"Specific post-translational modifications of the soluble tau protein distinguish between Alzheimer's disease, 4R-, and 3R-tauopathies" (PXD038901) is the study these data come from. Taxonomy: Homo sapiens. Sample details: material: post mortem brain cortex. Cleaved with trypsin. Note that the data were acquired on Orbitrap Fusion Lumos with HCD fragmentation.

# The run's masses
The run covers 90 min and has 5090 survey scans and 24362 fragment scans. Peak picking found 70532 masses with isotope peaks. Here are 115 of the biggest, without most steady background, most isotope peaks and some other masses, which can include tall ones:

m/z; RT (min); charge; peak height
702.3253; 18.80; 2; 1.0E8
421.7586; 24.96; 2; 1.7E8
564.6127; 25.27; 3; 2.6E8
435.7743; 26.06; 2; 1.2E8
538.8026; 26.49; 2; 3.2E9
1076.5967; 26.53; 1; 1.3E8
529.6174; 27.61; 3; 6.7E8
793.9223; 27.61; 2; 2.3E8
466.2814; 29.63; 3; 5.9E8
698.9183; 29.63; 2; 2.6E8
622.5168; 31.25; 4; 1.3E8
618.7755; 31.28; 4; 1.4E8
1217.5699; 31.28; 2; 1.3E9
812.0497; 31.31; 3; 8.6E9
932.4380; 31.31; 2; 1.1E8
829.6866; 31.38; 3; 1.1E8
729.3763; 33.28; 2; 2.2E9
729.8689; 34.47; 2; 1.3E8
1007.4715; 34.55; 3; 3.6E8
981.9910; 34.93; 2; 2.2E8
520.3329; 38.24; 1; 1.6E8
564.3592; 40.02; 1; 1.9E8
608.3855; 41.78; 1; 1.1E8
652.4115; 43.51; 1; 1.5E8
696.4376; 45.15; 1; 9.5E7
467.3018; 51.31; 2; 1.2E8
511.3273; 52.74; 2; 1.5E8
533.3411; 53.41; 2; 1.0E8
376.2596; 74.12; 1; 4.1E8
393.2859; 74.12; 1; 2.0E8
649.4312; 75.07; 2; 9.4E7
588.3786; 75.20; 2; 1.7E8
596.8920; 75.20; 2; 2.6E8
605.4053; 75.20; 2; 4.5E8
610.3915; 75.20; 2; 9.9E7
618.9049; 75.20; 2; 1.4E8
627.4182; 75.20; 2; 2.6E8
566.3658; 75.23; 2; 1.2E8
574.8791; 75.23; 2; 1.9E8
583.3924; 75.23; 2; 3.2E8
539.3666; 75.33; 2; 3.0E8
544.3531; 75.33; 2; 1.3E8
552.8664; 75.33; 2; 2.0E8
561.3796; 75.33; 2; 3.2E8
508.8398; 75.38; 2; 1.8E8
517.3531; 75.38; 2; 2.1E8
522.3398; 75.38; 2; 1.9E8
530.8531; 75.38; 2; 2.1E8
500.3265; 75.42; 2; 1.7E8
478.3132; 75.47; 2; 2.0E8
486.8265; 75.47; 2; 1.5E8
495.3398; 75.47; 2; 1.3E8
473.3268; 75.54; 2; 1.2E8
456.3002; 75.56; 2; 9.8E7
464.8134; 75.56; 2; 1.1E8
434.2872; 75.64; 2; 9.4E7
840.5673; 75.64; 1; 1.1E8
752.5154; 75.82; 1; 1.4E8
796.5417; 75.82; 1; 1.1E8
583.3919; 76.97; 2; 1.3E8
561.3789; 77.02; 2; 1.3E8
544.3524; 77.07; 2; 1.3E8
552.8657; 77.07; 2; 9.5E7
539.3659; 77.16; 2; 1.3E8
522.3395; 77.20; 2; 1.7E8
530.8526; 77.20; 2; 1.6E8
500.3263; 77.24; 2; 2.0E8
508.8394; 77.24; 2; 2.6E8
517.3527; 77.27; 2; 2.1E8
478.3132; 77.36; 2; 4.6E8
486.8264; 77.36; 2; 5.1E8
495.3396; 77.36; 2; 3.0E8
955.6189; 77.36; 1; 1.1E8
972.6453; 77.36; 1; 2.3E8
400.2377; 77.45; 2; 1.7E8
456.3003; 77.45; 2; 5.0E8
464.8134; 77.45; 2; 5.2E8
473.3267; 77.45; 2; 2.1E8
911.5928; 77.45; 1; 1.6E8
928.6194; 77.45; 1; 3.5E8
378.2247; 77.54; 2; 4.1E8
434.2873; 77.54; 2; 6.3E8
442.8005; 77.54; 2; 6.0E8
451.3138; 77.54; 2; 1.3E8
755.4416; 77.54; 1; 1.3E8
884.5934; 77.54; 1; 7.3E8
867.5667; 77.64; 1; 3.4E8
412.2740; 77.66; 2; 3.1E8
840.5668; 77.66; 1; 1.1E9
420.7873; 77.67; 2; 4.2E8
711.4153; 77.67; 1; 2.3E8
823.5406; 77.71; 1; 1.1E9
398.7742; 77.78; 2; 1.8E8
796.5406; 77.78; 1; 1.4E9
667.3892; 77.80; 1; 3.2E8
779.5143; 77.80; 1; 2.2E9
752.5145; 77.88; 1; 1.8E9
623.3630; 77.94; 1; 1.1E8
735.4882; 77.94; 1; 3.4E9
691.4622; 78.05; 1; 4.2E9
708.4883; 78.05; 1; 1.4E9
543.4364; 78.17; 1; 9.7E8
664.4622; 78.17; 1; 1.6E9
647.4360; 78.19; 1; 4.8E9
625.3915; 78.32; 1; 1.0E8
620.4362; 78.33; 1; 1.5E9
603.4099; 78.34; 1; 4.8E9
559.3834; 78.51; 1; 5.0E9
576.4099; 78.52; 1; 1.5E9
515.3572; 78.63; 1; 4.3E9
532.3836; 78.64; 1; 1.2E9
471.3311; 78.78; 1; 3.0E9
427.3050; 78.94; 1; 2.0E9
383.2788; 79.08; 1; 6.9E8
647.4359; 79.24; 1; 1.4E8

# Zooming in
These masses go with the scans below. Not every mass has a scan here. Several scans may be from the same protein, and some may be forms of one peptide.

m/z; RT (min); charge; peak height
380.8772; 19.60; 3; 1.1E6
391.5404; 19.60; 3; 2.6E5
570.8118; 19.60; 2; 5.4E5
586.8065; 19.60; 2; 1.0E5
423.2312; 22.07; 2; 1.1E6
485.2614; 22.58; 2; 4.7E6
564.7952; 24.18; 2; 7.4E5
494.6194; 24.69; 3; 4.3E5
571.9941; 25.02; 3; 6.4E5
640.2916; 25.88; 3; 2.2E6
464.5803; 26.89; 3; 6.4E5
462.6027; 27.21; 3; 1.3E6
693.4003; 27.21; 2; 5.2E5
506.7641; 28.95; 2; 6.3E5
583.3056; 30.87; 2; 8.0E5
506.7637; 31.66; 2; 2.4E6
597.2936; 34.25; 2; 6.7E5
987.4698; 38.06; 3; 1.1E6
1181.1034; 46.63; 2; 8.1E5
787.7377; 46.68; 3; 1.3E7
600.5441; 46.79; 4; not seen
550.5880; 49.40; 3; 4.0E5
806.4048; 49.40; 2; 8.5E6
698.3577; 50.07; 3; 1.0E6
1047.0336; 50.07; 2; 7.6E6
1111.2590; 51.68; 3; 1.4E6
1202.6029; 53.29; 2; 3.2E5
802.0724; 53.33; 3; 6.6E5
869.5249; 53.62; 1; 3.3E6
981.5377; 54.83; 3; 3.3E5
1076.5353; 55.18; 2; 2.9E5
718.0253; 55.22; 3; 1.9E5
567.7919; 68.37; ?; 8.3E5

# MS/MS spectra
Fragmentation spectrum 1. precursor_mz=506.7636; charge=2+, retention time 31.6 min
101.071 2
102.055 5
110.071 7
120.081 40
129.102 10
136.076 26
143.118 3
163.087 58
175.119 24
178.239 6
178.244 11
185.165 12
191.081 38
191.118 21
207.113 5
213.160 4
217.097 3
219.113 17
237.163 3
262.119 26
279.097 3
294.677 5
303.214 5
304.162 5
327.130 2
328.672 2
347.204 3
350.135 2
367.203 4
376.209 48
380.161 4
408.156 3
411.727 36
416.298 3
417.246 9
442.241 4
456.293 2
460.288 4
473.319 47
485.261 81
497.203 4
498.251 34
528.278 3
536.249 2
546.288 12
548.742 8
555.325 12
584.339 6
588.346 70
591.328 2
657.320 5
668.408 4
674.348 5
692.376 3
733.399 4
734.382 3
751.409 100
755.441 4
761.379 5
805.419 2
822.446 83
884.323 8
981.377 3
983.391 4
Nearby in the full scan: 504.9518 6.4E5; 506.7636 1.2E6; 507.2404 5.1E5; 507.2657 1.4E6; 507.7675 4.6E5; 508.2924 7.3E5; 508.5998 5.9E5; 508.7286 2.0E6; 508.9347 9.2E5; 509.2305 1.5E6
Fragment ions: 175.119 (y1), 303.214 (y2), 416.298 (y3), 473.319 (y4), 237.163 (y4(2+)), 588.346 (y5), 294.677 (y5(2+)), 751.409 (y6), 376.209 (y6(2+)), 822.446 (y7), 411.727 (y7(2+)), 191.081 (b1), 262.119 (b2), 456.293 (y4-17), 733.399 (y6-18), 734.382 (y6-17), 367.203 (y6-18(2+)), 805.419 (y7-17), 163.087 (a1), 498.251 (parent-17(2+)), 279.097 (int. YD), 350.135 (int. AYD), 120.081 (Imm-F), 136.076 (Imm-Y)
Assignment: [Carbamyl]-FAYDGLKR (prob. 0.85); alternatively something else (prob. 0.15)
Source protein: NADH-ubiquinone oxidoreductase 75 kDa subunit, mitochondrial (NDUFS1, P28331)

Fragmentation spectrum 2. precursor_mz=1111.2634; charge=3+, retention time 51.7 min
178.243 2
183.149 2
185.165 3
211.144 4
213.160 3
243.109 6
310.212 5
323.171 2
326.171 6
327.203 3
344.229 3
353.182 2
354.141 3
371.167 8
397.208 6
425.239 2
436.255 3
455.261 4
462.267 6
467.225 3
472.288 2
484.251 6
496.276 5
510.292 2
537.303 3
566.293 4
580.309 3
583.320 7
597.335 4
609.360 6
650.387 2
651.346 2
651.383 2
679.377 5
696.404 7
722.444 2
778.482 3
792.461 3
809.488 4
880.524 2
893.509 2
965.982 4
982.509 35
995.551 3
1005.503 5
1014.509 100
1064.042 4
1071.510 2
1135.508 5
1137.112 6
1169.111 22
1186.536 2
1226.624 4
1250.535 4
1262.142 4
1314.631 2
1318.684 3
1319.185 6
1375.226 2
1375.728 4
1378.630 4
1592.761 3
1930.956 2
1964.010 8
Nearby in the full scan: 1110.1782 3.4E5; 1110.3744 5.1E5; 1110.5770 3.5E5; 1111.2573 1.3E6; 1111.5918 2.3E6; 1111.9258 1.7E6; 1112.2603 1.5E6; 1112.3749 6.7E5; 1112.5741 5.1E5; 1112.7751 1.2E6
Fragment ions: 462.267 (y4), 1135.508 (y9), 1250.535 (y10), 1378.630 (y11), 1592.761 (y13), 1930.956 (y16), 965.982 (y16(2+)), 1014.509 (y17(2+)), 1064.042 (y18(2+)), 1169.111 (y20(2+)), 1226.624 (y21(2+)), 1262.142 (y22(2+)), 1318.684 (y23(2+)), 1375.226 (y24(2+)), 213.160 (b2), 327.203 (b3), 455.261 (b4), 583.320 (b5), 696.404 (b6), 809.488 (b7), 880.524 (b8), 995.551 (b9), 1071.510 (y9-64), 1186.536 (y10-64), 1314.631 (y11-64), 1964.010 (y17-64), 982.509 (y17-64(2+)), 1005.503 (y17-18(2+)), 1137.112 (y20-64(2+)), 566.293 (b5-17), 679.377 (b6-17), 792.461 (b7-17), 185.165 (a2), 183.149 (int. PL-28), 211.144 (int. PL), 243.109 (int. NQ), 310.212 (int. PLV), 323.171 (int. PPQ), 326.171 (int. DPL), 371.167 (int. NQQ), 397.208 (int. LADP), 425.239 (int. DPLV), 436.255 (int. PPQL), 484.251 (int. NQQL), 537.303 (int. PPQLT), 650.387 (int. PPQLTI), 1319.185 (y23(2+) isotope), 1375.728 (y24(2+) isotope)
Assignment: LVNQQLLADPLVPPQLTIKDFYM[Oxidation]TDSISR (prob. 0.99)
Source protein: NADH-ubiquinone oxidoreductase 75 kDa subunit, mitochondrial (NDUFS1, P28331)

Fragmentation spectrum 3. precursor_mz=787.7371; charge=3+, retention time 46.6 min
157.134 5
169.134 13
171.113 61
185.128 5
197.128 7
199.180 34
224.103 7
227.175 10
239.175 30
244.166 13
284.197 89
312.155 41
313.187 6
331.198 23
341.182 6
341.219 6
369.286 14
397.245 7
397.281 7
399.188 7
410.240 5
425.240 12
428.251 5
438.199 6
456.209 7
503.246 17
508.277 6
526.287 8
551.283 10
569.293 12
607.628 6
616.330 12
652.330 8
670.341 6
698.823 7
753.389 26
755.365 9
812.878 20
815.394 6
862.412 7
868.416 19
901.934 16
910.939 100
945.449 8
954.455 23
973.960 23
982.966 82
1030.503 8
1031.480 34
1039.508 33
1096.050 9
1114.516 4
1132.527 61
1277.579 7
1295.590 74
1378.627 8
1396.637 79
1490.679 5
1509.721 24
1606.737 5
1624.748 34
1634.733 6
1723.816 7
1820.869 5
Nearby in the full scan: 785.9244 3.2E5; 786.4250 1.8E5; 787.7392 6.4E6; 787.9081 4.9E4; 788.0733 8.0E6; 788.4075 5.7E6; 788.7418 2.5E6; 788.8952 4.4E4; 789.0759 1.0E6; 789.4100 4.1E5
Fragment ions: 244.166 (y2), 331.198 (y3), 503.246 (y5), 616.330 (y6), 753.389 (y7), 868.416 (y8), 1031.480 (y9), 1132.527 (y10), 1295.590 (y11), 1396.637 (y12), 698.823 (y12(2+)), 1509.721 (y13), 755.365 (y13(2+)), 1624.748 (y14), 812.878 (y14(2+)), 1723.816 (y15), 862.412 (y15(2+)), 1820.869 (y16), 910.939 (y16(2+)), 954.455 (y17(2+)), 982.966 (y18(2+)), 1039.508 (y19(2+)), 1096.050 (y20(2+)), 171.113 (b2), 284.197 (b3), 397.281 (b4), 313.187 (y3-18), 1114.516 (y10-18), 1277.579 (y11-18), 1378.627 (y12-18), 1606.737 (y14-18), 901.934 (y16-18(2+)), 945.449 (y17-18(2+)), 973.960 (y18-18(2+)), 1030.503 (y19-18(2+)), 369.286 (a4), 157.134 (int. AL-28), 169.134 (int. PV-28), 185.128 (int. AL), 197.128 (int. PV), 199.180 (int. LI-28), 227.175 (int. LI), 312.155 (int. PVD), 341.182 (int. GSPV), 399.188 (int. SPVD), 425.240 (int. PVDL), 526.287 (int. PVDLT)
Assignment: VALIGSPVDLTYTYDHLGDSPK (prob. 0.99)
Source protein: NADH-ubiquinone oxidoreductase 75 kDa subunit, mitochondrial (NDUFS1, P28331)

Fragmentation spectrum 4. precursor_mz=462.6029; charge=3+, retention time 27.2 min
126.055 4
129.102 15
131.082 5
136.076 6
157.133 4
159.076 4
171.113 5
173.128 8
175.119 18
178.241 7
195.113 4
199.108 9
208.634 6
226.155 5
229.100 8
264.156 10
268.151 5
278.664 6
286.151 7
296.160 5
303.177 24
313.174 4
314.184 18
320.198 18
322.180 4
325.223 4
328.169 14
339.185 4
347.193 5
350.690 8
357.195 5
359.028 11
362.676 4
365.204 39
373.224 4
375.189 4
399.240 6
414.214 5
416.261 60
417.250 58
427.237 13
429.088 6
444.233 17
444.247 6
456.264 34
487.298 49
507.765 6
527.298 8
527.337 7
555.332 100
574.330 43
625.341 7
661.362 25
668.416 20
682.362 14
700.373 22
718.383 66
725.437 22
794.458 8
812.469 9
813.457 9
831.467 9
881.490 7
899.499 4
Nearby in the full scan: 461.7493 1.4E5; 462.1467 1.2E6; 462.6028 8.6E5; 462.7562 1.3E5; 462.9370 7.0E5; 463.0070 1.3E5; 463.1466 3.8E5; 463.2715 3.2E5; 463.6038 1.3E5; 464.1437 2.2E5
Fragment ions: 175.119 (y1), 303.177 (y2), 416.261 (y3), 208.634 (y3(2+)), 487.298 (y4), 574.330 (y5), 661.362 (y6), 718.383 (y7), 831.467 (y8), 226.155 (b2), 357.195 (b3), 456.264 (b4), 555.332 (b5), 668.416 (b6), 725.437 (b7), 812.469 (b8), 899.499 (b9), 286.151 (y2-17), 278.664 (y5-18(2+)), 322.180 (y6-18(2+)), 700.373 (y7-18), 350.690 (y7-18(2+)), 813.457 (y8-18), 339.185 (b3-18), 794.458 (b8-18), 881.490 (b9-18), 527.337 (a5), 131.082 (int. SA-28), 159.076 (int. SA), 171.113 (int. LG), 229.100 (int. PM), 328.169 (int. PMV), 427.237 (int. PMVV)
Assignment: KPMVVLGSSALQR (prob. 0.99)
Source protein: NADH-ubiquinone oxidoreductase 75 kDa subunit, mitochondrial (NDUFS1, P28331)

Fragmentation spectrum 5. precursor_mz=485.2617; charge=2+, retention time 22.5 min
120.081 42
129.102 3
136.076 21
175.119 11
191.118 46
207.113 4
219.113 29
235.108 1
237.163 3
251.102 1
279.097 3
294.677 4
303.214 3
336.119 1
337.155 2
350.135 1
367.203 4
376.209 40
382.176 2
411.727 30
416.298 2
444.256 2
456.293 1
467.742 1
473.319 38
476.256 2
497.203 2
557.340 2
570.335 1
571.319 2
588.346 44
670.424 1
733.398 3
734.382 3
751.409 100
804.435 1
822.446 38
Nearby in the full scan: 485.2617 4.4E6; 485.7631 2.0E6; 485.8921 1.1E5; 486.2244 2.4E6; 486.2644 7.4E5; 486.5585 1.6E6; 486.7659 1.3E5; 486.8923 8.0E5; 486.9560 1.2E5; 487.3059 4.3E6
Relative to scan 1, the neutral mass is about 43.00 Da lighter. The peaks in common include scan 1's y4, y4(2+), y5, y5(2+), y6, y6(2+), y7 and y7(2+). Shifted by that mass: that scan's b2 to 219.113.
Fragment ions: 175.119 (y1), 303.214 (y2), 416.298 (y3), 473.319 (y4), 237.163 (y4(2+)), 588.346 (y5), 294.677 (y5(2+)), 751.409 (y6), 376.209 (y6(2+)), 822.446 (y7), 411.727 (y7(2+)), 219.113 (b2), 382.176 (b3), 497.203 (b4), 456.293 (y4-17), 570.335 (y5-18), 571.319 (y5-17), 733.398 (y6-18), 734.382 (y6-17), 367.203 (y6-18(2+)), 804.435 (y7-18), 191.118 (a2), 476.256 (parent-18(2+)), 207.113 (int. AY-28), 235.108 (int. AY), 251.102 (int. YD-28), 279.097 (int. YD), 336.119 (int. YDG), 350.135 (int. AYD), 120.081 (Imm-F), 136.076 (Imm-Y)
Assignment: FAYDGLKR (prob. 0.99)
Source protein: NADH-ubiquinone oxidoreductase 75 kDa subunit, mitochondrial (NDUFS1, P28331)

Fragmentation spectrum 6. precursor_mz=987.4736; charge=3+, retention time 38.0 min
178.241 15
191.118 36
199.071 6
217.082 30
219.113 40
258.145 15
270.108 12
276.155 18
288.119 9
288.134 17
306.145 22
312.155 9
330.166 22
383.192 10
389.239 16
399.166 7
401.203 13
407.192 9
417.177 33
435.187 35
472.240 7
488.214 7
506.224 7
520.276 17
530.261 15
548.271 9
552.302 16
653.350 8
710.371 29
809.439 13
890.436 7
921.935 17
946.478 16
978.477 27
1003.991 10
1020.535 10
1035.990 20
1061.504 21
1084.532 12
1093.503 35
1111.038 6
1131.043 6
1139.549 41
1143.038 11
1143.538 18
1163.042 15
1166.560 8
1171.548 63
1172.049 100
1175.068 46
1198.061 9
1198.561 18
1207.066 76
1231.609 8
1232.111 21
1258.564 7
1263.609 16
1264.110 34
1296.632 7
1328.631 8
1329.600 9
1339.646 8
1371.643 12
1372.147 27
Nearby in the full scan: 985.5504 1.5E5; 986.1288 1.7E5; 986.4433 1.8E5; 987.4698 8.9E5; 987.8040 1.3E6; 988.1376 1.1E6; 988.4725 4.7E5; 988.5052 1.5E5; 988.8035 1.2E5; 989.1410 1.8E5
Fragment ions: 276.155 (y2), 389.239 (y3), 552.302 (y4), 653.350 (y5), 710.371 (y6), 809.439 (y7), 1084.532 (y9), 921.935 (y17(2+)), 978.477 (y18(2+)), 1035.990 (y19(2+)), 1093.503 (y20(2+)), 1143.038 (y21(2+)), 1171.548 (y22(2+)), 1207.066 (y23(2+)), 1263.609 (y24(2+)), 1371.643 (y26(2+)), 219.113 (b2), 306.145 (b3), 435.187 (b4), 548.271 (b5), 258.145 (y2-18), 1020.535 (y9-64), 946.478 (y18-64(2+)), 1003.991 (y19-64(2+)), 1061.504 (y20-64(2+)), 1111.038 (y21-64(2+)), 1139.549 (y22-64(2+)), 1163.042 (y22-17(2+)), 1175.068 (y23-64(2+)), 1198.061 (y23-18(2+)), 1198.561 (y23-17(2+)), 1231.609 (y24-64(2+)), 1339.646 (y26-64(2+)), 288.134 (b3-18), 417.177 (b4-18), 530.261 (b5-18), 191.118 (a2), 407.192 (a4), 520.276 (a5), 199.071 (int. SE-18), 217.082 (int. SE), 270.108 (int. ASE-18), 288.119 (int. ASE), 312.155 (int. SEI-18), 330.166 (int. SEI), 401.203 (int. ASEI), 1143.538 (y21(2+) isotope), 1172.049 (y22(2+) isotope), 1232.111 (y24-64(2+) isotope), 1264.110 (y24(2+) isotope), 1372.147 (y26(2+) isotope)
Assignment: FASEIAGVDDLGTTGRGNDM[Oxidation]QVGTYIEK (prob. 0.99)
Source protein: NADH-ubiquinone oxidoreductase 75 kDa subunit, mitochondrial (NDUFS1, P28331)

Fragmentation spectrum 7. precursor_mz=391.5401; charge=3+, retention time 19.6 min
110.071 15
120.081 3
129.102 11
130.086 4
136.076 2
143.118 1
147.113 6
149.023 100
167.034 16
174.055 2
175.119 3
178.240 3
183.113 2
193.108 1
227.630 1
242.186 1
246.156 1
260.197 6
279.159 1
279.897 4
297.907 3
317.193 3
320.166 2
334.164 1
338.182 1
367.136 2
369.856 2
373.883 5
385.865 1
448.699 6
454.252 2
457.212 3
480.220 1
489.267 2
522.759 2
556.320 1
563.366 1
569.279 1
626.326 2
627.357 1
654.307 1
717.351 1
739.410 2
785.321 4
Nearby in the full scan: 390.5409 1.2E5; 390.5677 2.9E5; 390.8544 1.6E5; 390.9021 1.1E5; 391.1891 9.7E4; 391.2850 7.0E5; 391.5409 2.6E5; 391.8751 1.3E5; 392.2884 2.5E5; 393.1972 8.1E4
Fragment ions: 147.113 (y1), 260.197 (y2), 489.267 (y4), 626.326 (y5), 739.410 (y6), 522.759 (y8(2+)), 457.212 (b7(2+)), 129.102 (y1-18), 130.086 (y1-17), 242.186 (y2-18), 334.164 (b5-17(2+)), 448.699 (b7-17(2+)), 385.865 (parent-17(3+)), 367.136 (int. HND), 480.220 (int. LHND), 110.071 (Imm-H)
Assignment: KSW[Dioxidation]LHNDLK (prob. 0.85); alternatively something else (prob. 0.15)
Source protein: NADH-ubiquinone oxidoreductase 75 kDa subunit, mitochondrial (NDUFS1, P28331)

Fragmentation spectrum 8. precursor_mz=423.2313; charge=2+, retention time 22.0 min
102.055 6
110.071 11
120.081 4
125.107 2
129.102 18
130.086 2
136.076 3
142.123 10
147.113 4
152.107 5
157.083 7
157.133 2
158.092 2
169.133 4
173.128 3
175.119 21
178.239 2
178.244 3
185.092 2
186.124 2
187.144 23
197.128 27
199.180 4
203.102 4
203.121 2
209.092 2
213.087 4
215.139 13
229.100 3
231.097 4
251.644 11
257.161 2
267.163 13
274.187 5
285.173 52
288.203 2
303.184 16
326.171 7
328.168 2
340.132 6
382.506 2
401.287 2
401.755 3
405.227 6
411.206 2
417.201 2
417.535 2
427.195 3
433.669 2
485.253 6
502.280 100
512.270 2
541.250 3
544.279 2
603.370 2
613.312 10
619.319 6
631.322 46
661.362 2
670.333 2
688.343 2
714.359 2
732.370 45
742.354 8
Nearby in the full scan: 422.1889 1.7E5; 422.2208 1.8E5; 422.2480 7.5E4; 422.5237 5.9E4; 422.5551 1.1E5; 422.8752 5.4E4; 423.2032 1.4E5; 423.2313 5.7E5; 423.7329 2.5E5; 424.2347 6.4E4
Fragment ions: 175.119 (y1), 274.187 (y2), 405.227 (y3), 502.280 (y4), 251.644 (y4(2+)), 631.322 (y5), 732.370 (y6), 215.139 (b2), 158.092 (y1-17), 257.161 (y2-17), 485.253 (y4-17), 613.312 (y5-18), 714.359 (y6-18), 197.128 (b2-18), 326.171 (b3-18), 187.144 (a2), 203.102 (int. TE-28), 213.087 (int. TE-18), 229.100 (int. PM), 231.097 (int. TE), 328.168 (int. PMV), 102.055 (Imm-E)
Assignment: LTEPMVR (prob. 0.99)
Source protein: NADH-ubiquinone oxidoreductase 75 kDa subunit, mitochondrial (NDUFS1, P28331)

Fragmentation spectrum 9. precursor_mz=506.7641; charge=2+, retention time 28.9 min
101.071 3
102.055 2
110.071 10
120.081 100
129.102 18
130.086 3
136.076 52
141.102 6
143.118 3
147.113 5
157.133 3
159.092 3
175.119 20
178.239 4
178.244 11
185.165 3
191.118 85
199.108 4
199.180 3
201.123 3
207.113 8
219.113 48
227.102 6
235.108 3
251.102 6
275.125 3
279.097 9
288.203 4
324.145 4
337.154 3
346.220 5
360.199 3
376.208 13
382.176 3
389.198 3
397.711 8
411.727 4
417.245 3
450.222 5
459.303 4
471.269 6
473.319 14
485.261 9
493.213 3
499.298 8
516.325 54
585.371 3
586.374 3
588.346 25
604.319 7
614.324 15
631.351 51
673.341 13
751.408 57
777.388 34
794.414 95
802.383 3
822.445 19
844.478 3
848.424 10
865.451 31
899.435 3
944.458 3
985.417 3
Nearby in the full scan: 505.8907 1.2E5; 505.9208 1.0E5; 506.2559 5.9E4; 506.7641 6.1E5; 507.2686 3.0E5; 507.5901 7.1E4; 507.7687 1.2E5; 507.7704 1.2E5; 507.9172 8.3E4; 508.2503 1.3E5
Compared with scan 5, the neutral mass is about 43.00 Da heavier. Shared peaks include scan 5's b2, b3 and y1. Moved by the same mass: that scan's y2 to 346.220, y3 to 459.303, y4 to 516.325, y5 to 631.351, y6 to 794.414.
Fragment ions: 175.119 (y1), 346.220 (y2), 459.303 (y3), 516.325 (y4), 631.351 (y5), 794.414 (y6), 397.711 (y6(2+)), 865.451 (y7), 219.113 (b2), 382.176 (b3), 499.298 (y4-17), 614.324 (y5-17), 777.388 (y6-17), 389.198 (y6-17(2+)), 848.424 (y7-17), 191.118 (a2), 207.113 (int. AY-28), 235.108 (int. AY), 251.102 (int. YD-28), 279.097 (int. YD), 120.081 (Imm-F), 136.076 (Imm-Y)
Assignment: FAYDGLK[Carbamyl]R (prob. 0.90)
Source protein: NADH-ubiquinone oxidoreductase 75 kDa subunit, mitochondrial (NDUFS1, P28331)

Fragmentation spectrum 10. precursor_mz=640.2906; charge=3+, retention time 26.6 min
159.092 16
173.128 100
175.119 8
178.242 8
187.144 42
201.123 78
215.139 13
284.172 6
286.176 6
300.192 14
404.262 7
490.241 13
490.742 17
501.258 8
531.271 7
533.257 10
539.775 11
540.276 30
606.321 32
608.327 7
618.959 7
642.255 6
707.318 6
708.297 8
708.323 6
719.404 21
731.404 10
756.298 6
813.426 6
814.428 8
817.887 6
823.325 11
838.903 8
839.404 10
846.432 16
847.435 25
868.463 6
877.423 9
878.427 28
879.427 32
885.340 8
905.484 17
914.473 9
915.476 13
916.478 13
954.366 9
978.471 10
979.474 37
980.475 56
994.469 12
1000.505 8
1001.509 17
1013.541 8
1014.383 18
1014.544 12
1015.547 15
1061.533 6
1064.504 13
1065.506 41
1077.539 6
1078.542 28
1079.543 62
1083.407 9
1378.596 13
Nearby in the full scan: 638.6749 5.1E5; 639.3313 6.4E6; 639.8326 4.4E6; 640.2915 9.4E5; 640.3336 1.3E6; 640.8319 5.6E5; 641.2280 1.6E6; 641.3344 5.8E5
Fragment ions: 175.119 (y1), 404.262 (y3), 606.321 (y5), 719.404 (y6), 905.484 (y7), 817.887 (y13(2+)), 642.255 (b5), 756.298 (b6), 885.340 (b7), 1014.383 (b8), 618.959 (parent-64(3+)), 159.092 (Imm-W)
Assignment: M[Oxidation]HEDINEEWISDKTR (prob. 0.90)
Source protein: NADH-ubiquinone oxidoreductase 75 kDa subunit, mitochondrial (NDUFS1, P28331)

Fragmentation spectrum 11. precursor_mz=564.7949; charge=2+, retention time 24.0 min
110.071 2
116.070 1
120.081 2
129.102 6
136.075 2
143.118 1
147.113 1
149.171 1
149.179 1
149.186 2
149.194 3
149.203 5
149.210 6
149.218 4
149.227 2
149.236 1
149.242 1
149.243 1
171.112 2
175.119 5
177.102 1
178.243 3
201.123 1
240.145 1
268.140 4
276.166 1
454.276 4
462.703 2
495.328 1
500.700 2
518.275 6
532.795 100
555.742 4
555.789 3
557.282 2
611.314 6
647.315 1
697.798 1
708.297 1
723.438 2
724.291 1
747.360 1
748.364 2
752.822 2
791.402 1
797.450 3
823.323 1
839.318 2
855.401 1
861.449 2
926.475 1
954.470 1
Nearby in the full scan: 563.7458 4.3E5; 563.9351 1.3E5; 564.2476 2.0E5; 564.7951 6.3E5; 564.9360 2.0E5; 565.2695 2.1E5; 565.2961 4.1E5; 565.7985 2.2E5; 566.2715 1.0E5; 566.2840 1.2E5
Fragment ions: 175.119 (y1), 518.275 (y4), 647.315 (y5), 748.364 (y6), 861.449 (y7), 268.140 (b2), 611.314 (b5), 855.401 (b7), 954.470 (b8), 454.276 (y4-64), 797.450 (y7-64), 791.402 (b7-64), 240.145 (a2), 926.475 (a8), 532.795 (parent-64(2+)), 555.789 (parent-18(2+))
Assignment: [Gln->pyro-Glu]-QRLTEPM[Oxidation]VR (prob. 0.99)
Source protein: NADH-ubiquinone oxidoreductase 75 kDa subunit, mitochondrial (NDUFS1, P28331)

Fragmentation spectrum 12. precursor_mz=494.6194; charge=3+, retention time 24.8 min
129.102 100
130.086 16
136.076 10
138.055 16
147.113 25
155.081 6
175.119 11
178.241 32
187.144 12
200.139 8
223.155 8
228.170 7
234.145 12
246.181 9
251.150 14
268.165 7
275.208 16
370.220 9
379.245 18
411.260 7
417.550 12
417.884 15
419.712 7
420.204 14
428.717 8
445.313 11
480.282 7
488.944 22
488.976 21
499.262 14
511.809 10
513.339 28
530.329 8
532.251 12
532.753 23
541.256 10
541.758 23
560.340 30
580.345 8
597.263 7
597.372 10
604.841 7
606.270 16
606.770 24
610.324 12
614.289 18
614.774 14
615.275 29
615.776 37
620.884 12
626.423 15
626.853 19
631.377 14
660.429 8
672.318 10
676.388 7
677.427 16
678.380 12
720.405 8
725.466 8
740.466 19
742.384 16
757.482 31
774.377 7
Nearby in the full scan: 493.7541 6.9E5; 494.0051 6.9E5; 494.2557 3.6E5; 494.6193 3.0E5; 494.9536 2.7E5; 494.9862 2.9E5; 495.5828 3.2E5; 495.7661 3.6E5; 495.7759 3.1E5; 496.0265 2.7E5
Fragment ions: 147.113 (y1), 246.181 (y2), 513.339 (y5), 626.423 (y6), 740.466 (y7), 370.220 (b3), 499.262 (b4), 614.289 (b5), 742.384 (b6), 428.717 (b7(2+)), 129.102 (y1-18), 130.086 (y1-17), 228.170 (y2-18), 597.263 (b5-17), 419.712 (b7-18(2+)), 420.204 (b7-17(2+)), 610.324 (b11-17(2+)), 488.944 (parent-17(3+)), 268.165 (int. IGP)
Assignment: [Carbamyl]-RAVEDKNIGPLVK (prob. 0.85); alternatively something else (prob. 0.15)
Source protein: NADH-ubiquinone oxidoreductase 75 kDa subunit, mitochondrial (NDUFS1, P28331)

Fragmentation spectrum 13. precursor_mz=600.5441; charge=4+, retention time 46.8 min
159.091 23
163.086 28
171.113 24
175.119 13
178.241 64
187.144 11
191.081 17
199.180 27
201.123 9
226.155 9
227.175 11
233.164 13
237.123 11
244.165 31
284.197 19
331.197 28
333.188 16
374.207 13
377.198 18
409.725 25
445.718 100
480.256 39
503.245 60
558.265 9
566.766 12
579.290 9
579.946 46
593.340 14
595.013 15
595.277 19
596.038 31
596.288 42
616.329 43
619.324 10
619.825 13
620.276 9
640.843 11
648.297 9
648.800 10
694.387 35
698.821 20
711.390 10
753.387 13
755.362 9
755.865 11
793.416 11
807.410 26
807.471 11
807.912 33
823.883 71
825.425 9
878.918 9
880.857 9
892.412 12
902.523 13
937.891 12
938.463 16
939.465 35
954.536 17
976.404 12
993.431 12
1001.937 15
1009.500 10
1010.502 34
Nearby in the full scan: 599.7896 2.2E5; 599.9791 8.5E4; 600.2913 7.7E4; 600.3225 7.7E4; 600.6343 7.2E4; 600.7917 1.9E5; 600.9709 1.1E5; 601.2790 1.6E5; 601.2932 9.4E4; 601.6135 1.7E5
Compared with scan 3, this peptide measures about 37.96 Da heavier. Recurring here: that scan's b3, y2, y3, y5, y6, y7, y12(2+) and y13(2+). Shifted by that mass, divided by the ion's charge: that scan's y18(2+) to 1001.937.
Fragment ions: 244.165 (y2), 331.197 (y3), 503.245 (y5), 616.329 (y6), 753.387 (y7), 377.198 (y7(2+)), 566.766 (y10(2+)), 648.297 (y11(2+)), 698.821 (y12(2+)), 755.362 (y13(2+)), 620.276 (y16(3+)), 1001.937 (y18(2+)), 171.113 (b2), 284.197 (b3), 892.412 (b16(2+)), 226.155 (y2-18), 993.431 (y18-17(2+)), 596.038 (parent-18(4+)), 596.288 (parent-17(4+)), 648.800 (y11(2+) isotope), 755.865 (y13(2+) isotope)
Assignment: VALIGSPVDLTYTYDHLGDSPK, carrying a potassium ion in place of a proton (+37.956 Da) at an undetermined site (prob. 0.90)
Source protein: NADH-ubiquinone oxidoreductase 75 kDa subunit, mitochondrial (NDUFS1, P28331)

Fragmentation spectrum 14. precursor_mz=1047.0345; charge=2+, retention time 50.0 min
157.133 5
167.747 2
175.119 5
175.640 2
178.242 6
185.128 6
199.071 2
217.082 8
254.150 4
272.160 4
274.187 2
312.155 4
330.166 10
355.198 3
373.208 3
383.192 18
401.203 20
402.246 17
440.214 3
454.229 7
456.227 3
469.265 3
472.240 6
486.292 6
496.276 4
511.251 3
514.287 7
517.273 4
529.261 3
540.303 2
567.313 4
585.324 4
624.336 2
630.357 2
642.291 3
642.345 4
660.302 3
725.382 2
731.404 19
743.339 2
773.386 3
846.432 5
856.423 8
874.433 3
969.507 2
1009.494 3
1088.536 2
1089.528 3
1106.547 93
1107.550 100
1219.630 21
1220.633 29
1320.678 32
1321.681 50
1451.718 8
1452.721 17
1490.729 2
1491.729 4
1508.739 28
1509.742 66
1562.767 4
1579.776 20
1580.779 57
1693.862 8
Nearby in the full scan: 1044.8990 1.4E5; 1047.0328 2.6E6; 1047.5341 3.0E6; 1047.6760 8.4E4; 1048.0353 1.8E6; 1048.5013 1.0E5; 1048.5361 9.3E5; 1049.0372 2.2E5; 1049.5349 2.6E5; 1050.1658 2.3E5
Fragment ions: 175.119 (y1), 274.187 (y2), 402.246 (y3), 517.273 (y4), 630.357 (y5), 731.404 (y6), 846.432 (y7), 1009.494 (y8), 1106.547 (y9), 1219.630 (y10), 1320.678 (y11), 1451.718 (y12), 1508.739 (y13), 1579.776 (y14), 185.128 (b2), 272.160 (b3), 401.203 (b4), 514.287 (b5), 585.324 (b6), 642.345 (b7), 773.386 (b8), 874.433 (b9), 1088.536 (y9-18), 1089.528 (y9-17), 1490.729 (y13-18), 254.150 (b3-18), 383.192 (b4-18), 496.276 (b5-18), 567.313 (b6-18), 624.336 (b7-18), 856.423 (b9-18), 969.507 (b10-18), 157.133 (a2), 373.208 (a4), 486.292 (a5), 199.071 (int. SE-18), 217.082 (int. SE), 312.155 (int. LSE-18), 330.166 (int. LSE), 1107.550 (y9 isotope), 1220.633 (y10 isotope), 1321.681 (y11 isotope)
Assignment: ALSEIAGMTLPYDTLDQVR (prob. 0.99)
Source protein: NADH-ubiquinone oxidoreductase 75 kDa subunit, mitochondrial (NDUFS1, P28331)

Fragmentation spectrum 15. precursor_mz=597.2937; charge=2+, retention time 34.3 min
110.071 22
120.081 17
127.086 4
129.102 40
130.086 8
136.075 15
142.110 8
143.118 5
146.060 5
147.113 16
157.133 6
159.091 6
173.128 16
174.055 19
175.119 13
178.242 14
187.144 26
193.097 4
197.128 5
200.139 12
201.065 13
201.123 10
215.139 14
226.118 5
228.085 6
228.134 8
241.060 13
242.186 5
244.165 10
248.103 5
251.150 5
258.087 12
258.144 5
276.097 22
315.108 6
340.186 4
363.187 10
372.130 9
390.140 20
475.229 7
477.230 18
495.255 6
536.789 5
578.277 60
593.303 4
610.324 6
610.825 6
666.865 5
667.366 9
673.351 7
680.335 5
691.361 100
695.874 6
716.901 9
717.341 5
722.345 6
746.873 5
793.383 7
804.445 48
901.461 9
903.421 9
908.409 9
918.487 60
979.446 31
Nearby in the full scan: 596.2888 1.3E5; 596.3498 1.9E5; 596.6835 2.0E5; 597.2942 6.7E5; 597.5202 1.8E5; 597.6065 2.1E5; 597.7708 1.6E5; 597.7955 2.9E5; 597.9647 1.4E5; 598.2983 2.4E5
Fragment ions: 147.113 (y1), 363.187 (y3), 477.230 (y4), 578.277 (y5), 691.361 (y6), 804.445 (y7), 918.487 (y8), 276.097 (b2), 390.140 (b3), 129.102 (y1-18), 130.086 (y1-17), 258.144 (y2-18), 673.351 (y6-18), 901.461 (y8-17), 258.087 (b2-18), 372.130 (b3-18), 248.103 (a2), 187.144 (int. LT-28), 197.128 (int. LT-18), 200.139 (int. NI-28), 215.139 (int. LT), 228.134 (int. NI), 159.091 (Imm-W)
Assignment: GW[Dioxidation]NILTNSEK (prob. 0.90)
Source protein: NADH-ubiquinone oxidoreductase 75 kDa subunit, mitochondrial (NDUFS1, P28331)

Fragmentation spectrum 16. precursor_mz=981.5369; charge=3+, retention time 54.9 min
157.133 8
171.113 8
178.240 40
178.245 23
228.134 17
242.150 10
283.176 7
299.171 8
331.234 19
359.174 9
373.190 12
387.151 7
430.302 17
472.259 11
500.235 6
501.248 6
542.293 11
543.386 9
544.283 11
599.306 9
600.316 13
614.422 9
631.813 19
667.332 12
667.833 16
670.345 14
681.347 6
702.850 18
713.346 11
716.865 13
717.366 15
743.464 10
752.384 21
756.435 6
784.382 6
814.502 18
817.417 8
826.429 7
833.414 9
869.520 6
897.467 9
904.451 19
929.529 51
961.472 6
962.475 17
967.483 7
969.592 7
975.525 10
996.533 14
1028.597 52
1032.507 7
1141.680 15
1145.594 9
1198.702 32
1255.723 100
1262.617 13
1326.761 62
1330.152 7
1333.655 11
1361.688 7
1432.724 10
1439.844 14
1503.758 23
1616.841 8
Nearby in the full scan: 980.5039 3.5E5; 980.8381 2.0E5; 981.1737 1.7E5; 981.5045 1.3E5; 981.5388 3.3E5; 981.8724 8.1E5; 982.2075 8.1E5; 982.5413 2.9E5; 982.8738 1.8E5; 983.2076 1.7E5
Fragment ions: 331.234 (y3), 430.302 (y4), 543.386 (y5), 614.422 (y6), 743.464 (y7), 814.502 (y8), 929.529 (y9), 1028.597 (y10), 1141.680 (y11), 1198.702 (y12), 1255.723 (y13), 1326.761 (y14), 1439.844 (y15), 171.113 (b2), 228.134 (b3), 359.174 (b4), 472.259 (b5), 600.316 (b6), 962.475 (b9), 1262.617 (b12), 631.813 (b12(2+)), 1361.688 (b13), 681.347 (b13(2+)), 1432.724 (b14), 716.865 (b14(2+)), 1503.758 (b15), 752.384 (b15(2+)), 1616.841 (b16), 975.525 (parent-18(3+)), 242.150 (int. LQ), 299.171 (int. IAGG), 373.190 (int. MLQ), 387.151 (int. DAEA), 717.366 (b14(2+) isotope)
Assignment: VAGMLQSFQGKDVAAIAGGLVDAEALVALK (prob. 0.99)
Source protein: NADH-ubiquinone oxidoreductase 75 kDa subunit, mitochondrial (NDUFS1, P28331)

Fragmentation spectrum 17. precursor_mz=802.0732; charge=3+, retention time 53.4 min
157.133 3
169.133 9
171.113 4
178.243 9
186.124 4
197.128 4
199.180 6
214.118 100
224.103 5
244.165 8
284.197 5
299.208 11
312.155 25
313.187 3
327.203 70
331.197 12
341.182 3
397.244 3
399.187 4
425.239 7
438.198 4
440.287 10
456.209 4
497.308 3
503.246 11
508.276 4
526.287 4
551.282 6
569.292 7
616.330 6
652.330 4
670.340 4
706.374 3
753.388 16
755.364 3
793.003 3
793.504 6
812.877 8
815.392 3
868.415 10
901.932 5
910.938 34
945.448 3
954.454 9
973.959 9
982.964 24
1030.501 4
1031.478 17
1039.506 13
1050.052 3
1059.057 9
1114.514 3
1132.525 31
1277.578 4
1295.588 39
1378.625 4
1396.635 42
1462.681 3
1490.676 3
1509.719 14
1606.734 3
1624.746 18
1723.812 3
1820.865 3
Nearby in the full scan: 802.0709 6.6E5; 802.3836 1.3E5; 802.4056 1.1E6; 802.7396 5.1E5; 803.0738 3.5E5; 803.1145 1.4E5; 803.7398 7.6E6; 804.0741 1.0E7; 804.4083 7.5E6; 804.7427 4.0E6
Against scan 3, this peptide measures about 43.01 Da heavier. Recurring here: that scan's y14, y14(2+), y15, y16, y16(2+), y17(2+), y18(2+) and y19(2+). Moved by the same mass: that scan's b2 to 214.118, b3 to 327.203, b4 to 440.287.
Fragment ions: 244.165 (y2), 331.197 (y3), 503.246 (y5), 616.330 (y6), 753.388 (y7), 868.415 (y8), 1031.478 (y9), 1132.525 (y10), 1295.588 (y11), 1396.635 (y12), 1509.719 (y13), 755.364 (y13(2+)), 1624.746 (y14), 812.877 (y14(2+)), 1723.812 (y15), 1820.865 (y16), 910.938 (y16(2+)), 954.454 (y17(2+)), 982.964 (y18(2+)), 1039.506 (y19(2+)), 214.118 (b2), 327.203 (b3), 440.287 (b4), 497.308 (b5), 313.187 (y3-18), 1114.514 (y10-18), 1277.578 (y11-18), 1378.625 (y12-18), 1606.734 (y14-18), 901.932 (y16-18(2+)), 945.448 (y17-18(2+)), 973.959 (y18-18(2+)), 1030.501 (y19-18(2+)), 186.124 (a2), 299.208 (a3), 169.133 (int. PV-28), 171.113 (int. IG), 197.128 (int. PV), 284.197 (int. LIG), 312.155 (int. PVD), 341.182 (int. GSPV), 399.187 (int. SPVD), 425.239 (int. PVDL), 526.287 (int. PVDLT)
Assignment: [Carbamyl]-VALIGSPVDLTYTYDHLGDSPK (prob. 0.85); alternatively something else (prob. 0.15)
Source protein: NADH-ubiquinone oxidoreductase 75 kDa subunit, mitochondrial (NDUFS1, P28331)

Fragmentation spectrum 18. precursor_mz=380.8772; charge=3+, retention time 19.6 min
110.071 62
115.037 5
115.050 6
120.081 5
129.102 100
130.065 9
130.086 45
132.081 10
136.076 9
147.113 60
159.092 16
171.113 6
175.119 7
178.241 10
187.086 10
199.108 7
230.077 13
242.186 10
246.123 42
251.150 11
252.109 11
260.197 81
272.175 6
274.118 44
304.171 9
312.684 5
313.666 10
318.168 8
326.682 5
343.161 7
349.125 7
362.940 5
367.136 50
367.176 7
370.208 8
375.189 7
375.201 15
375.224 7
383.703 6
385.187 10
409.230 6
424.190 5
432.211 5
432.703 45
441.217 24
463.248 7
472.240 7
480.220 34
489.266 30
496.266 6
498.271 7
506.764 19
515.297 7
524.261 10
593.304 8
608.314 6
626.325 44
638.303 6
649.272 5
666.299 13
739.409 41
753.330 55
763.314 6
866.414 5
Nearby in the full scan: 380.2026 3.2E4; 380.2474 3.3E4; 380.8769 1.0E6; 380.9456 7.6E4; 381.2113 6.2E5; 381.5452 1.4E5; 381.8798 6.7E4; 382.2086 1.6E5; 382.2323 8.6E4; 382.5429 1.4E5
Compared with scan 7, this peptide measures about 31.99 Da lighter. Recurring here: that scan's y1, y2, y4, y5 and y6. Moved by the same mass, divided by the ion's charge: that scan's b7(2+) to 441.217, y8(2+) to 506.764.
Fragment ions: 147.113 (y1), 260.197 (y2), 375.224 (y3), 489.266 (y4), 626.325 (y5), 313.666 (y5(2+)), 739.409 (y6), 370.208 (y6(2+)), 463.248 (y7(2+)), 506.764 (y8(2+)), 515.297 (b4), 326.682 (b5(2+)), 383.703 (b6(2+)), 441.217 (b7(2+)), 129.102 (y1-18), 130.086 (y1-17), 242.186 (y2-18), 472.240 (y4-17), 608.314 (y5-18), 199.108 (b2-17), 385.187 (b3-17), 498.271 (b4-17), 318.168 (b5-17(2+)), 375.189 (b6-17(2+)), 432.211 (b7-18(2+)), 432.703 (b7-17(2+)), 375.201 (parent-17(3+)), 230.077 (int. ND), 246.123 (int. SW-28), 251.150 (int. LH), 252.109 (int. HN), 274.118 (int. SW), 343.161 (int. NDL), 367.136 (int. HND), 480.220 (int. LHND), 524.261 (int. SWLH), 110.071 (Imm-H), 159.092 (Imm-W)
Assignment: KSWLHNDLK (prob. 0.99)
Source protein: NADH-ubiquinone oxidoreductase 75 kDa subunit, mitochondrial (NDUFS1, P28331)

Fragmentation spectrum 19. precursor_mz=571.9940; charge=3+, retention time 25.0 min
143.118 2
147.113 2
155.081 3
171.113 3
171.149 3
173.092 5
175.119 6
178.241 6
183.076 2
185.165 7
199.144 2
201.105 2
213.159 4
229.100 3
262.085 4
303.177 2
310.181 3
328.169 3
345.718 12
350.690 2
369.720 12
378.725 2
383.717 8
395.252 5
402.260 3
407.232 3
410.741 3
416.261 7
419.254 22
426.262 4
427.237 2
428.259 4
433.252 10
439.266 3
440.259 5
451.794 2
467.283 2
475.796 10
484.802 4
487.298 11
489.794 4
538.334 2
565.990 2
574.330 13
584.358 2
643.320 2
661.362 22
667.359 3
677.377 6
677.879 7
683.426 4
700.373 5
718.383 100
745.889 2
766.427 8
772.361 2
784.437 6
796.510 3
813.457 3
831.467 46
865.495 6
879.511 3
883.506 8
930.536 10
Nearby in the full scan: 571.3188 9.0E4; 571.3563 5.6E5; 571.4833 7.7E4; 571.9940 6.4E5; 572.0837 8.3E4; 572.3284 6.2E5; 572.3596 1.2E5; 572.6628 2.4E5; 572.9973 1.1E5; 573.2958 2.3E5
Compared with scan 4, the neutral mass is about 328.17 Da heavier. Recurring here: that scan's y1, y2, y3, y4, y5, y6, y7 and y8. Moved by the same mass: scan 4's b4 to 784.437 (b7 here), b5 to 883.506 (b8 here).
Fragment ions: 175.119 (y1), 303.177 (y2), 416.261 (y3), 487.298 (y4), 574.330 (y5), 661.362 (y6), 718.383 (y7), 831.467 (y8), 930.536 (y9), 784.437 (b7), 883.506 (b8), 700.373 (y7-18), 350.690 (y7-18(2+)), 813.457 (y8-18), 407.232 (y8-18(2+)), 183.076 (b2-18), 439.266 (b4-18), 667.359 (b6-18), 766.427 (b7-18), 383.717 (b7-18(2+)), 865.495 (b8-18), 433.252 (b8-18(2+)), 489.794 (b9-18(2+)), 173.092 (a2), 565.990 (parent-18(3+)), 143.118 (int. LG-28), 171.113 (int. LG), 171.149 (int. VV-28), 185.165 (int. VL-28), 199.144 (int. VV), 201.105 (int. PM-28), 213.159 (int. VL), 229.100 (int. PM), 328.169 (int. PMV), 427.237 (int. PMVV)
Assignment: EAKKPMVVLGSSALQR (prob. 0.99)
Source protein: NADH-ubiquinone oxidoreductase 75 kDa subunit, mitochondrial (NDUFS1, P28331)

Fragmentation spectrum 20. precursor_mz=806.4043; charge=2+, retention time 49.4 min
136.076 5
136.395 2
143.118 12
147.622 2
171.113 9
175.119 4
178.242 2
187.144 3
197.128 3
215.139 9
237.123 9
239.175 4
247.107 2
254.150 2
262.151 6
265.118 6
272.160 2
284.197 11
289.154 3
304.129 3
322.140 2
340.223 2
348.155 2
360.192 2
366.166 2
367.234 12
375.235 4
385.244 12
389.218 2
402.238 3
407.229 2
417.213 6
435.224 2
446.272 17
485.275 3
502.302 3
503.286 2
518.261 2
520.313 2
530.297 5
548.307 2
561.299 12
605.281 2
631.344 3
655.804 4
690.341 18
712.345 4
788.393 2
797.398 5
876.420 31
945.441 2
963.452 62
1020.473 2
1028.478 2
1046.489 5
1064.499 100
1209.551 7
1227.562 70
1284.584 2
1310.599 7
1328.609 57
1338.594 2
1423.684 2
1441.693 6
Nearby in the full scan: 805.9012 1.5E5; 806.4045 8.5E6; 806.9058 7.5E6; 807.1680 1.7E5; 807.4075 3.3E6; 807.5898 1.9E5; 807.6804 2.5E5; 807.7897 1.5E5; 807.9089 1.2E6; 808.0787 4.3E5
Fragment ions: 175.119 (y1), 262.151 (y2), 375.235 (y3), 446.272 (y4), 561.299 (y5), 690.341 (y6), 876.420 (y7), 963.452 (y8), 1064.499 (y9), 1227.562 (y10), 1328.609 (y11), 1441.693 (y12), 171.113 (b2), 284.197 (b3), 385.244 (b4), 548.307 (b5), 945.441 (y8-18), 1046.489 (y9-18), 1209.551 (y10-18), 605.281 (y10-18(2+)), 1310.599 (y11-18), 655.804 (y11-18(2+)), 1423.684 (y12-18), 712.345 (y12-18(2+)), 367.234 (b4-18), 530.297 (b5-18), 631.344 (b6-18), 143.118 (a2), 520.313 (a5), 797.398 (parent-18(2+)), 187.144 (int. LT-28), 197.128 (int. LT-18), 215.139 (int. LT), 237.123 (int. TY-28), 247.107 (int. TY-18), 254.150 (int. ALS-18), 265.118 (int. TY), 272.160 (int. ALS), 348.155 (int. TYT-18), 366.166 (int. TYT), 136.076 (Imm-Y)
Assignment: GLLTYTSWEDALSR (prob. 0.99)
Source protein: NADH-ubiquinone oxidoreductase 75 kDa subunit, mitochondrial (NDUFS1, P28331)

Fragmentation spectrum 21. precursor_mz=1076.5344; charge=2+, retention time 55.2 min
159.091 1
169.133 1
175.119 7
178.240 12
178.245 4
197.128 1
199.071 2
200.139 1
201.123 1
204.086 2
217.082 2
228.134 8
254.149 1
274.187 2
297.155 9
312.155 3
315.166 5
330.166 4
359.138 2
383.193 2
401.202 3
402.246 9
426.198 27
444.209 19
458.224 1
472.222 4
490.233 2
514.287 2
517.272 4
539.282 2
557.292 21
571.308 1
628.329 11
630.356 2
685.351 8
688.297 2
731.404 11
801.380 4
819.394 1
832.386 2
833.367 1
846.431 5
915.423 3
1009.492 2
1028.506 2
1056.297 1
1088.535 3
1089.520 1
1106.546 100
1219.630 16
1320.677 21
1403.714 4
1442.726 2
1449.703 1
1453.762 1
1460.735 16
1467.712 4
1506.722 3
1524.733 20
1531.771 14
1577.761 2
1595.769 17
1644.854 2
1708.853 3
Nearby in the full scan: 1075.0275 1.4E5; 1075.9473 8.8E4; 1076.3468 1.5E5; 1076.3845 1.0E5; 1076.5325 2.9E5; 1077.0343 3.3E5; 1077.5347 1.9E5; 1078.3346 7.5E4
Against scan 14, the neutral mass is about 59.00 Da heavier. Shared peaks include that scan's y4, y5, y6, y7, y8, y9, y10 and y11. Moved by the same mass: scan 14's b8 to 832.386.
Fragment ions: 175.119 (y1), 274.187 (y2), 402.246 (y3), 517.272 (y4), 630.356 (y5), 731.404 (y6), 846.431 (y7), 1009.492 (y8), 1106.546 (y9), 1219.630 (y10), 1320.677 (y11), 1467.712 (y12), 1524.733 (y13), 1595.769 (y14), 1708.853 (y15), 228.134 (b2), 315.166 (b3), 444.209 (b4), 557.292 (b5), 628.329 (b6), 685.351 (b7), 832.386 (b8), 1088.535 (y9-18), 1089.520 (y9-17), 1403.714 (y12-64), 1449.703 (y12-18), 1460.735 (y13-64), 1506.722 (y13-18), 1531.771 (y14-64), 1577.761 (y14-18), 1644.854 (y15-64), 297.155 (b3-18), 426.198 (b4-18), 539.282 (b5-18), 915.423 (b9-18), 1028.506 (b10-18), 200.139 (a2), 199.071 (int. SE-18), 201.123 (int. LS), 217.082 (int. SE), 312.155 (int. LSE-18), 330.166 (int. LSE), 401.202 (int. SEIA), 458.224 (int. TLDQ)
Assignment: [Carbamyl]-ALSEIAGM[Oxidation]TLPYDTLDQVR (prob. 0.85); alternatively something else (prob. 0.15)
Source protein: NADH-ubiquinone oxidoreductase 75 kDa subunit, mitochondrial (NDUFS1, P28331)

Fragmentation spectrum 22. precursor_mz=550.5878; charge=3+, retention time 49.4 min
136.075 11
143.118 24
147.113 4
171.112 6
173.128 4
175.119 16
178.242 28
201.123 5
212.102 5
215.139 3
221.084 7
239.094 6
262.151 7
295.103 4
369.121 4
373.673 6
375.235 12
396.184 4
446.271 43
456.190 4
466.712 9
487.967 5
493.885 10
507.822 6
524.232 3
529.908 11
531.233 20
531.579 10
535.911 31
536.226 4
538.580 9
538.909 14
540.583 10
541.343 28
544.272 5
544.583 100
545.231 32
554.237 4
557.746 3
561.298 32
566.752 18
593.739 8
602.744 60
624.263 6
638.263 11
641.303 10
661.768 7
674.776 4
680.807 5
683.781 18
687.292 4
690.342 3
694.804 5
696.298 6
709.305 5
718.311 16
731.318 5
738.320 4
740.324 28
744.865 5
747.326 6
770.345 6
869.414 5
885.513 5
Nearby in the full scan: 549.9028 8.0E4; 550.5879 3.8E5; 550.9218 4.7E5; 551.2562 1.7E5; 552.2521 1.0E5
Fragment ions: nothing assigned
Assignment: unidentified

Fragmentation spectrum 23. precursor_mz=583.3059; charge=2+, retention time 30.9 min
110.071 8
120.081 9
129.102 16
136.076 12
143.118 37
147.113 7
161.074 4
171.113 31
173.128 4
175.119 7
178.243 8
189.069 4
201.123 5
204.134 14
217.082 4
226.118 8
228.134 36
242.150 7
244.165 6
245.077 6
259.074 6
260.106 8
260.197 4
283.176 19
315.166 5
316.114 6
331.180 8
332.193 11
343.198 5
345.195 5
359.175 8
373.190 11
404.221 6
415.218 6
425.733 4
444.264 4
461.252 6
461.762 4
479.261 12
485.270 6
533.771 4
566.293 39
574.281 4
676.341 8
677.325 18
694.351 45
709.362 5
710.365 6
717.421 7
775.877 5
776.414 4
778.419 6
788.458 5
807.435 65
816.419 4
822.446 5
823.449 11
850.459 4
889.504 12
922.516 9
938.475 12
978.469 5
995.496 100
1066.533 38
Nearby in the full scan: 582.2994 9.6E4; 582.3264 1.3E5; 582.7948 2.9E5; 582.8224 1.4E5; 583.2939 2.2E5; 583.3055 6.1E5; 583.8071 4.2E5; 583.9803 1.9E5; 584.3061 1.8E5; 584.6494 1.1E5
Compared with scan 16, this peptide measures about 1776.99 Da lighter. Recurring here: scan 16's b2, b3 and b4.
Fragment ions: 147.113 (y1), 204.134 (y2), 332.193 (y3), 479.261 (y4), 566.293 (y5), 694.351 (y6), 807.435 (y7), 404.221 (y7(2+)), 938.475 (y8), 995.496 (y9), 1066.533 (y10), 533.771 (y10(2+)), 171.113 (b2), 228.134 (b3), 359.175 (b4), 129.102 (y1-18), 315.166 (y3-17), 461.252 (y4-18), 676.341 (y6-18), 677.325 (y6-17), 978.469 (y9-17), 143.118 (a2), 331.180 (a4), 161.074 (int. GM-28), 189.069 (int. GM), 242.150 (int. LQ), 260.106 (int. AGM), 373.190 (int. MLQ), 120.081 (Imm-F)
Assignment: VAGMLQSFQGK (prob. 0.99)
Source protein: NADH-ubiquinone oxidoreductase 75 kDa subunit, mitochondrial (NDUFS1, P28331)

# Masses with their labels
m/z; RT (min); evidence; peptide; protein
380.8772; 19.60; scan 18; KSWLHNDLK; NDUFS1
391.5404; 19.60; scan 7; KSW[Dioxidation]LHNDLK; NDUFS1
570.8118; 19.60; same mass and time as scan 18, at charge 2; KSWLHNDLK; NDUFS1
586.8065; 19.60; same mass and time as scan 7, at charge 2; KSW[Dioxidation]LHNDLK; NDUFS1
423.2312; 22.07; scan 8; LTEPMVR; NDUFS1
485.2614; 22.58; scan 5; FAYDGLKR; NDUFS1
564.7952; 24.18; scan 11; [Gln->pyro-Glu]-QRLTEPM[Oxidation]VR; NDUFS1
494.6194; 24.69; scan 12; [Carbamyl]-RAVEDKNIGPLVK; NDUFS1
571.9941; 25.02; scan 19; EAKKPMVVLGSSALQR; NDUFS1
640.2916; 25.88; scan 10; M[Oxidation]HEDINEEWISDKTR; NDUFS1
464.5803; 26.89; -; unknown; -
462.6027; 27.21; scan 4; KPMVVLGSSALQR; NDUFS1
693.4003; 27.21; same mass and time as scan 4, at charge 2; KPMVVLGSSALQR; NDUFS1
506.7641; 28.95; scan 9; FAYDGLK[Carbamyl]R; NDUFS1
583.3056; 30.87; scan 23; VAGMLQSFQGK; NDUFS1
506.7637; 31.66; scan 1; [Carbamyl]-FAYDGLKR; NDUFS1
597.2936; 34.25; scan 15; GW[Dioxidation]NILTNSEK; NDUFS1
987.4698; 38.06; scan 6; FASEIAGVDDLGTTGRGNDM[Oxidation]QVGTYIEK; NDUFS1
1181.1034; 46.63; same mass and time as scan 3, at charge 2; VALIGSPVDLTYTYDHLGDSPK; NDUFS1
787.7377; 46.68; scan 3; VALIGSPVDLTYTYDHLGDSPK; NDUFS1
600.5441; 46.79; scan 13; VALIGSPVDLTYTYDHLGDSPK plus a potassium ion in place of a proton (+37.956 Da), site not determined; NDUFS1
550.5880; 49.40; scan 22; unknown; -
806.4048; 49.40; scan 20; GLLTYTSWEDALSR; NDUFS1
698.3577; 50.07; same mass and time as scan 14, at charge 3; ALSEIAGMTLPYDTLDQVR; NDUFS1
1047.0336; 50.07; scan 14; ALSEIAGMTLPYDTLDQVR; NDUFS1
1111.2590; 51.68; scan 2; LVNQQLLADPLVPPQLTIKDFYM[Oxidation]TDSISR; NDUFS1
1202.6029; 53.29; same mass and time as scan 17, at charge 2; [Carbamyl]-VALIGSPVDLTYTYDHLGDSPK; NDUFS1
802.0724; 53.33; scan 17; [Carbamyl]-VALIGSPVDLTYTYDHLGDSPK; NDUFS1
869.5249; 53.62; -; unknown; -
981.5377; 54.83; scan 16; VAGMLQSFQGKDVAAIAGGLVDAEALVALK; NDUFS1
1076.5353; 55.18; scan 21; [Carbamyl]-ALSEIAGM[Oxidation]TLPYDTLDQVR; NDUFS1
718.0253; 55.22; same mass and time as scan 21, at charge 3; [Carbamyl]-ALSEIAGM[Oxidation]TLPYDTLDQVR; NDUFS1
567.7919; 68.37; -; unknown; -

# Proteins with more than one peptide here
- Scans 1, 2, 3, 4, 5, 6, 7, 8, 9, 10, 11, 12, 13, 14, 15, 16, 17, 18, 19, 20, 21 and 23: 16 peptides of NADH-ubiquinone oxidoreductase 75 kDa subunit, mitochondrial (NDUFS1, P28331). These scans cover residues 99-108, 158-170, 185-212, 277-308, 312-355, 420-450, 468-483, 625-643 and 674-702 of its 727 residues.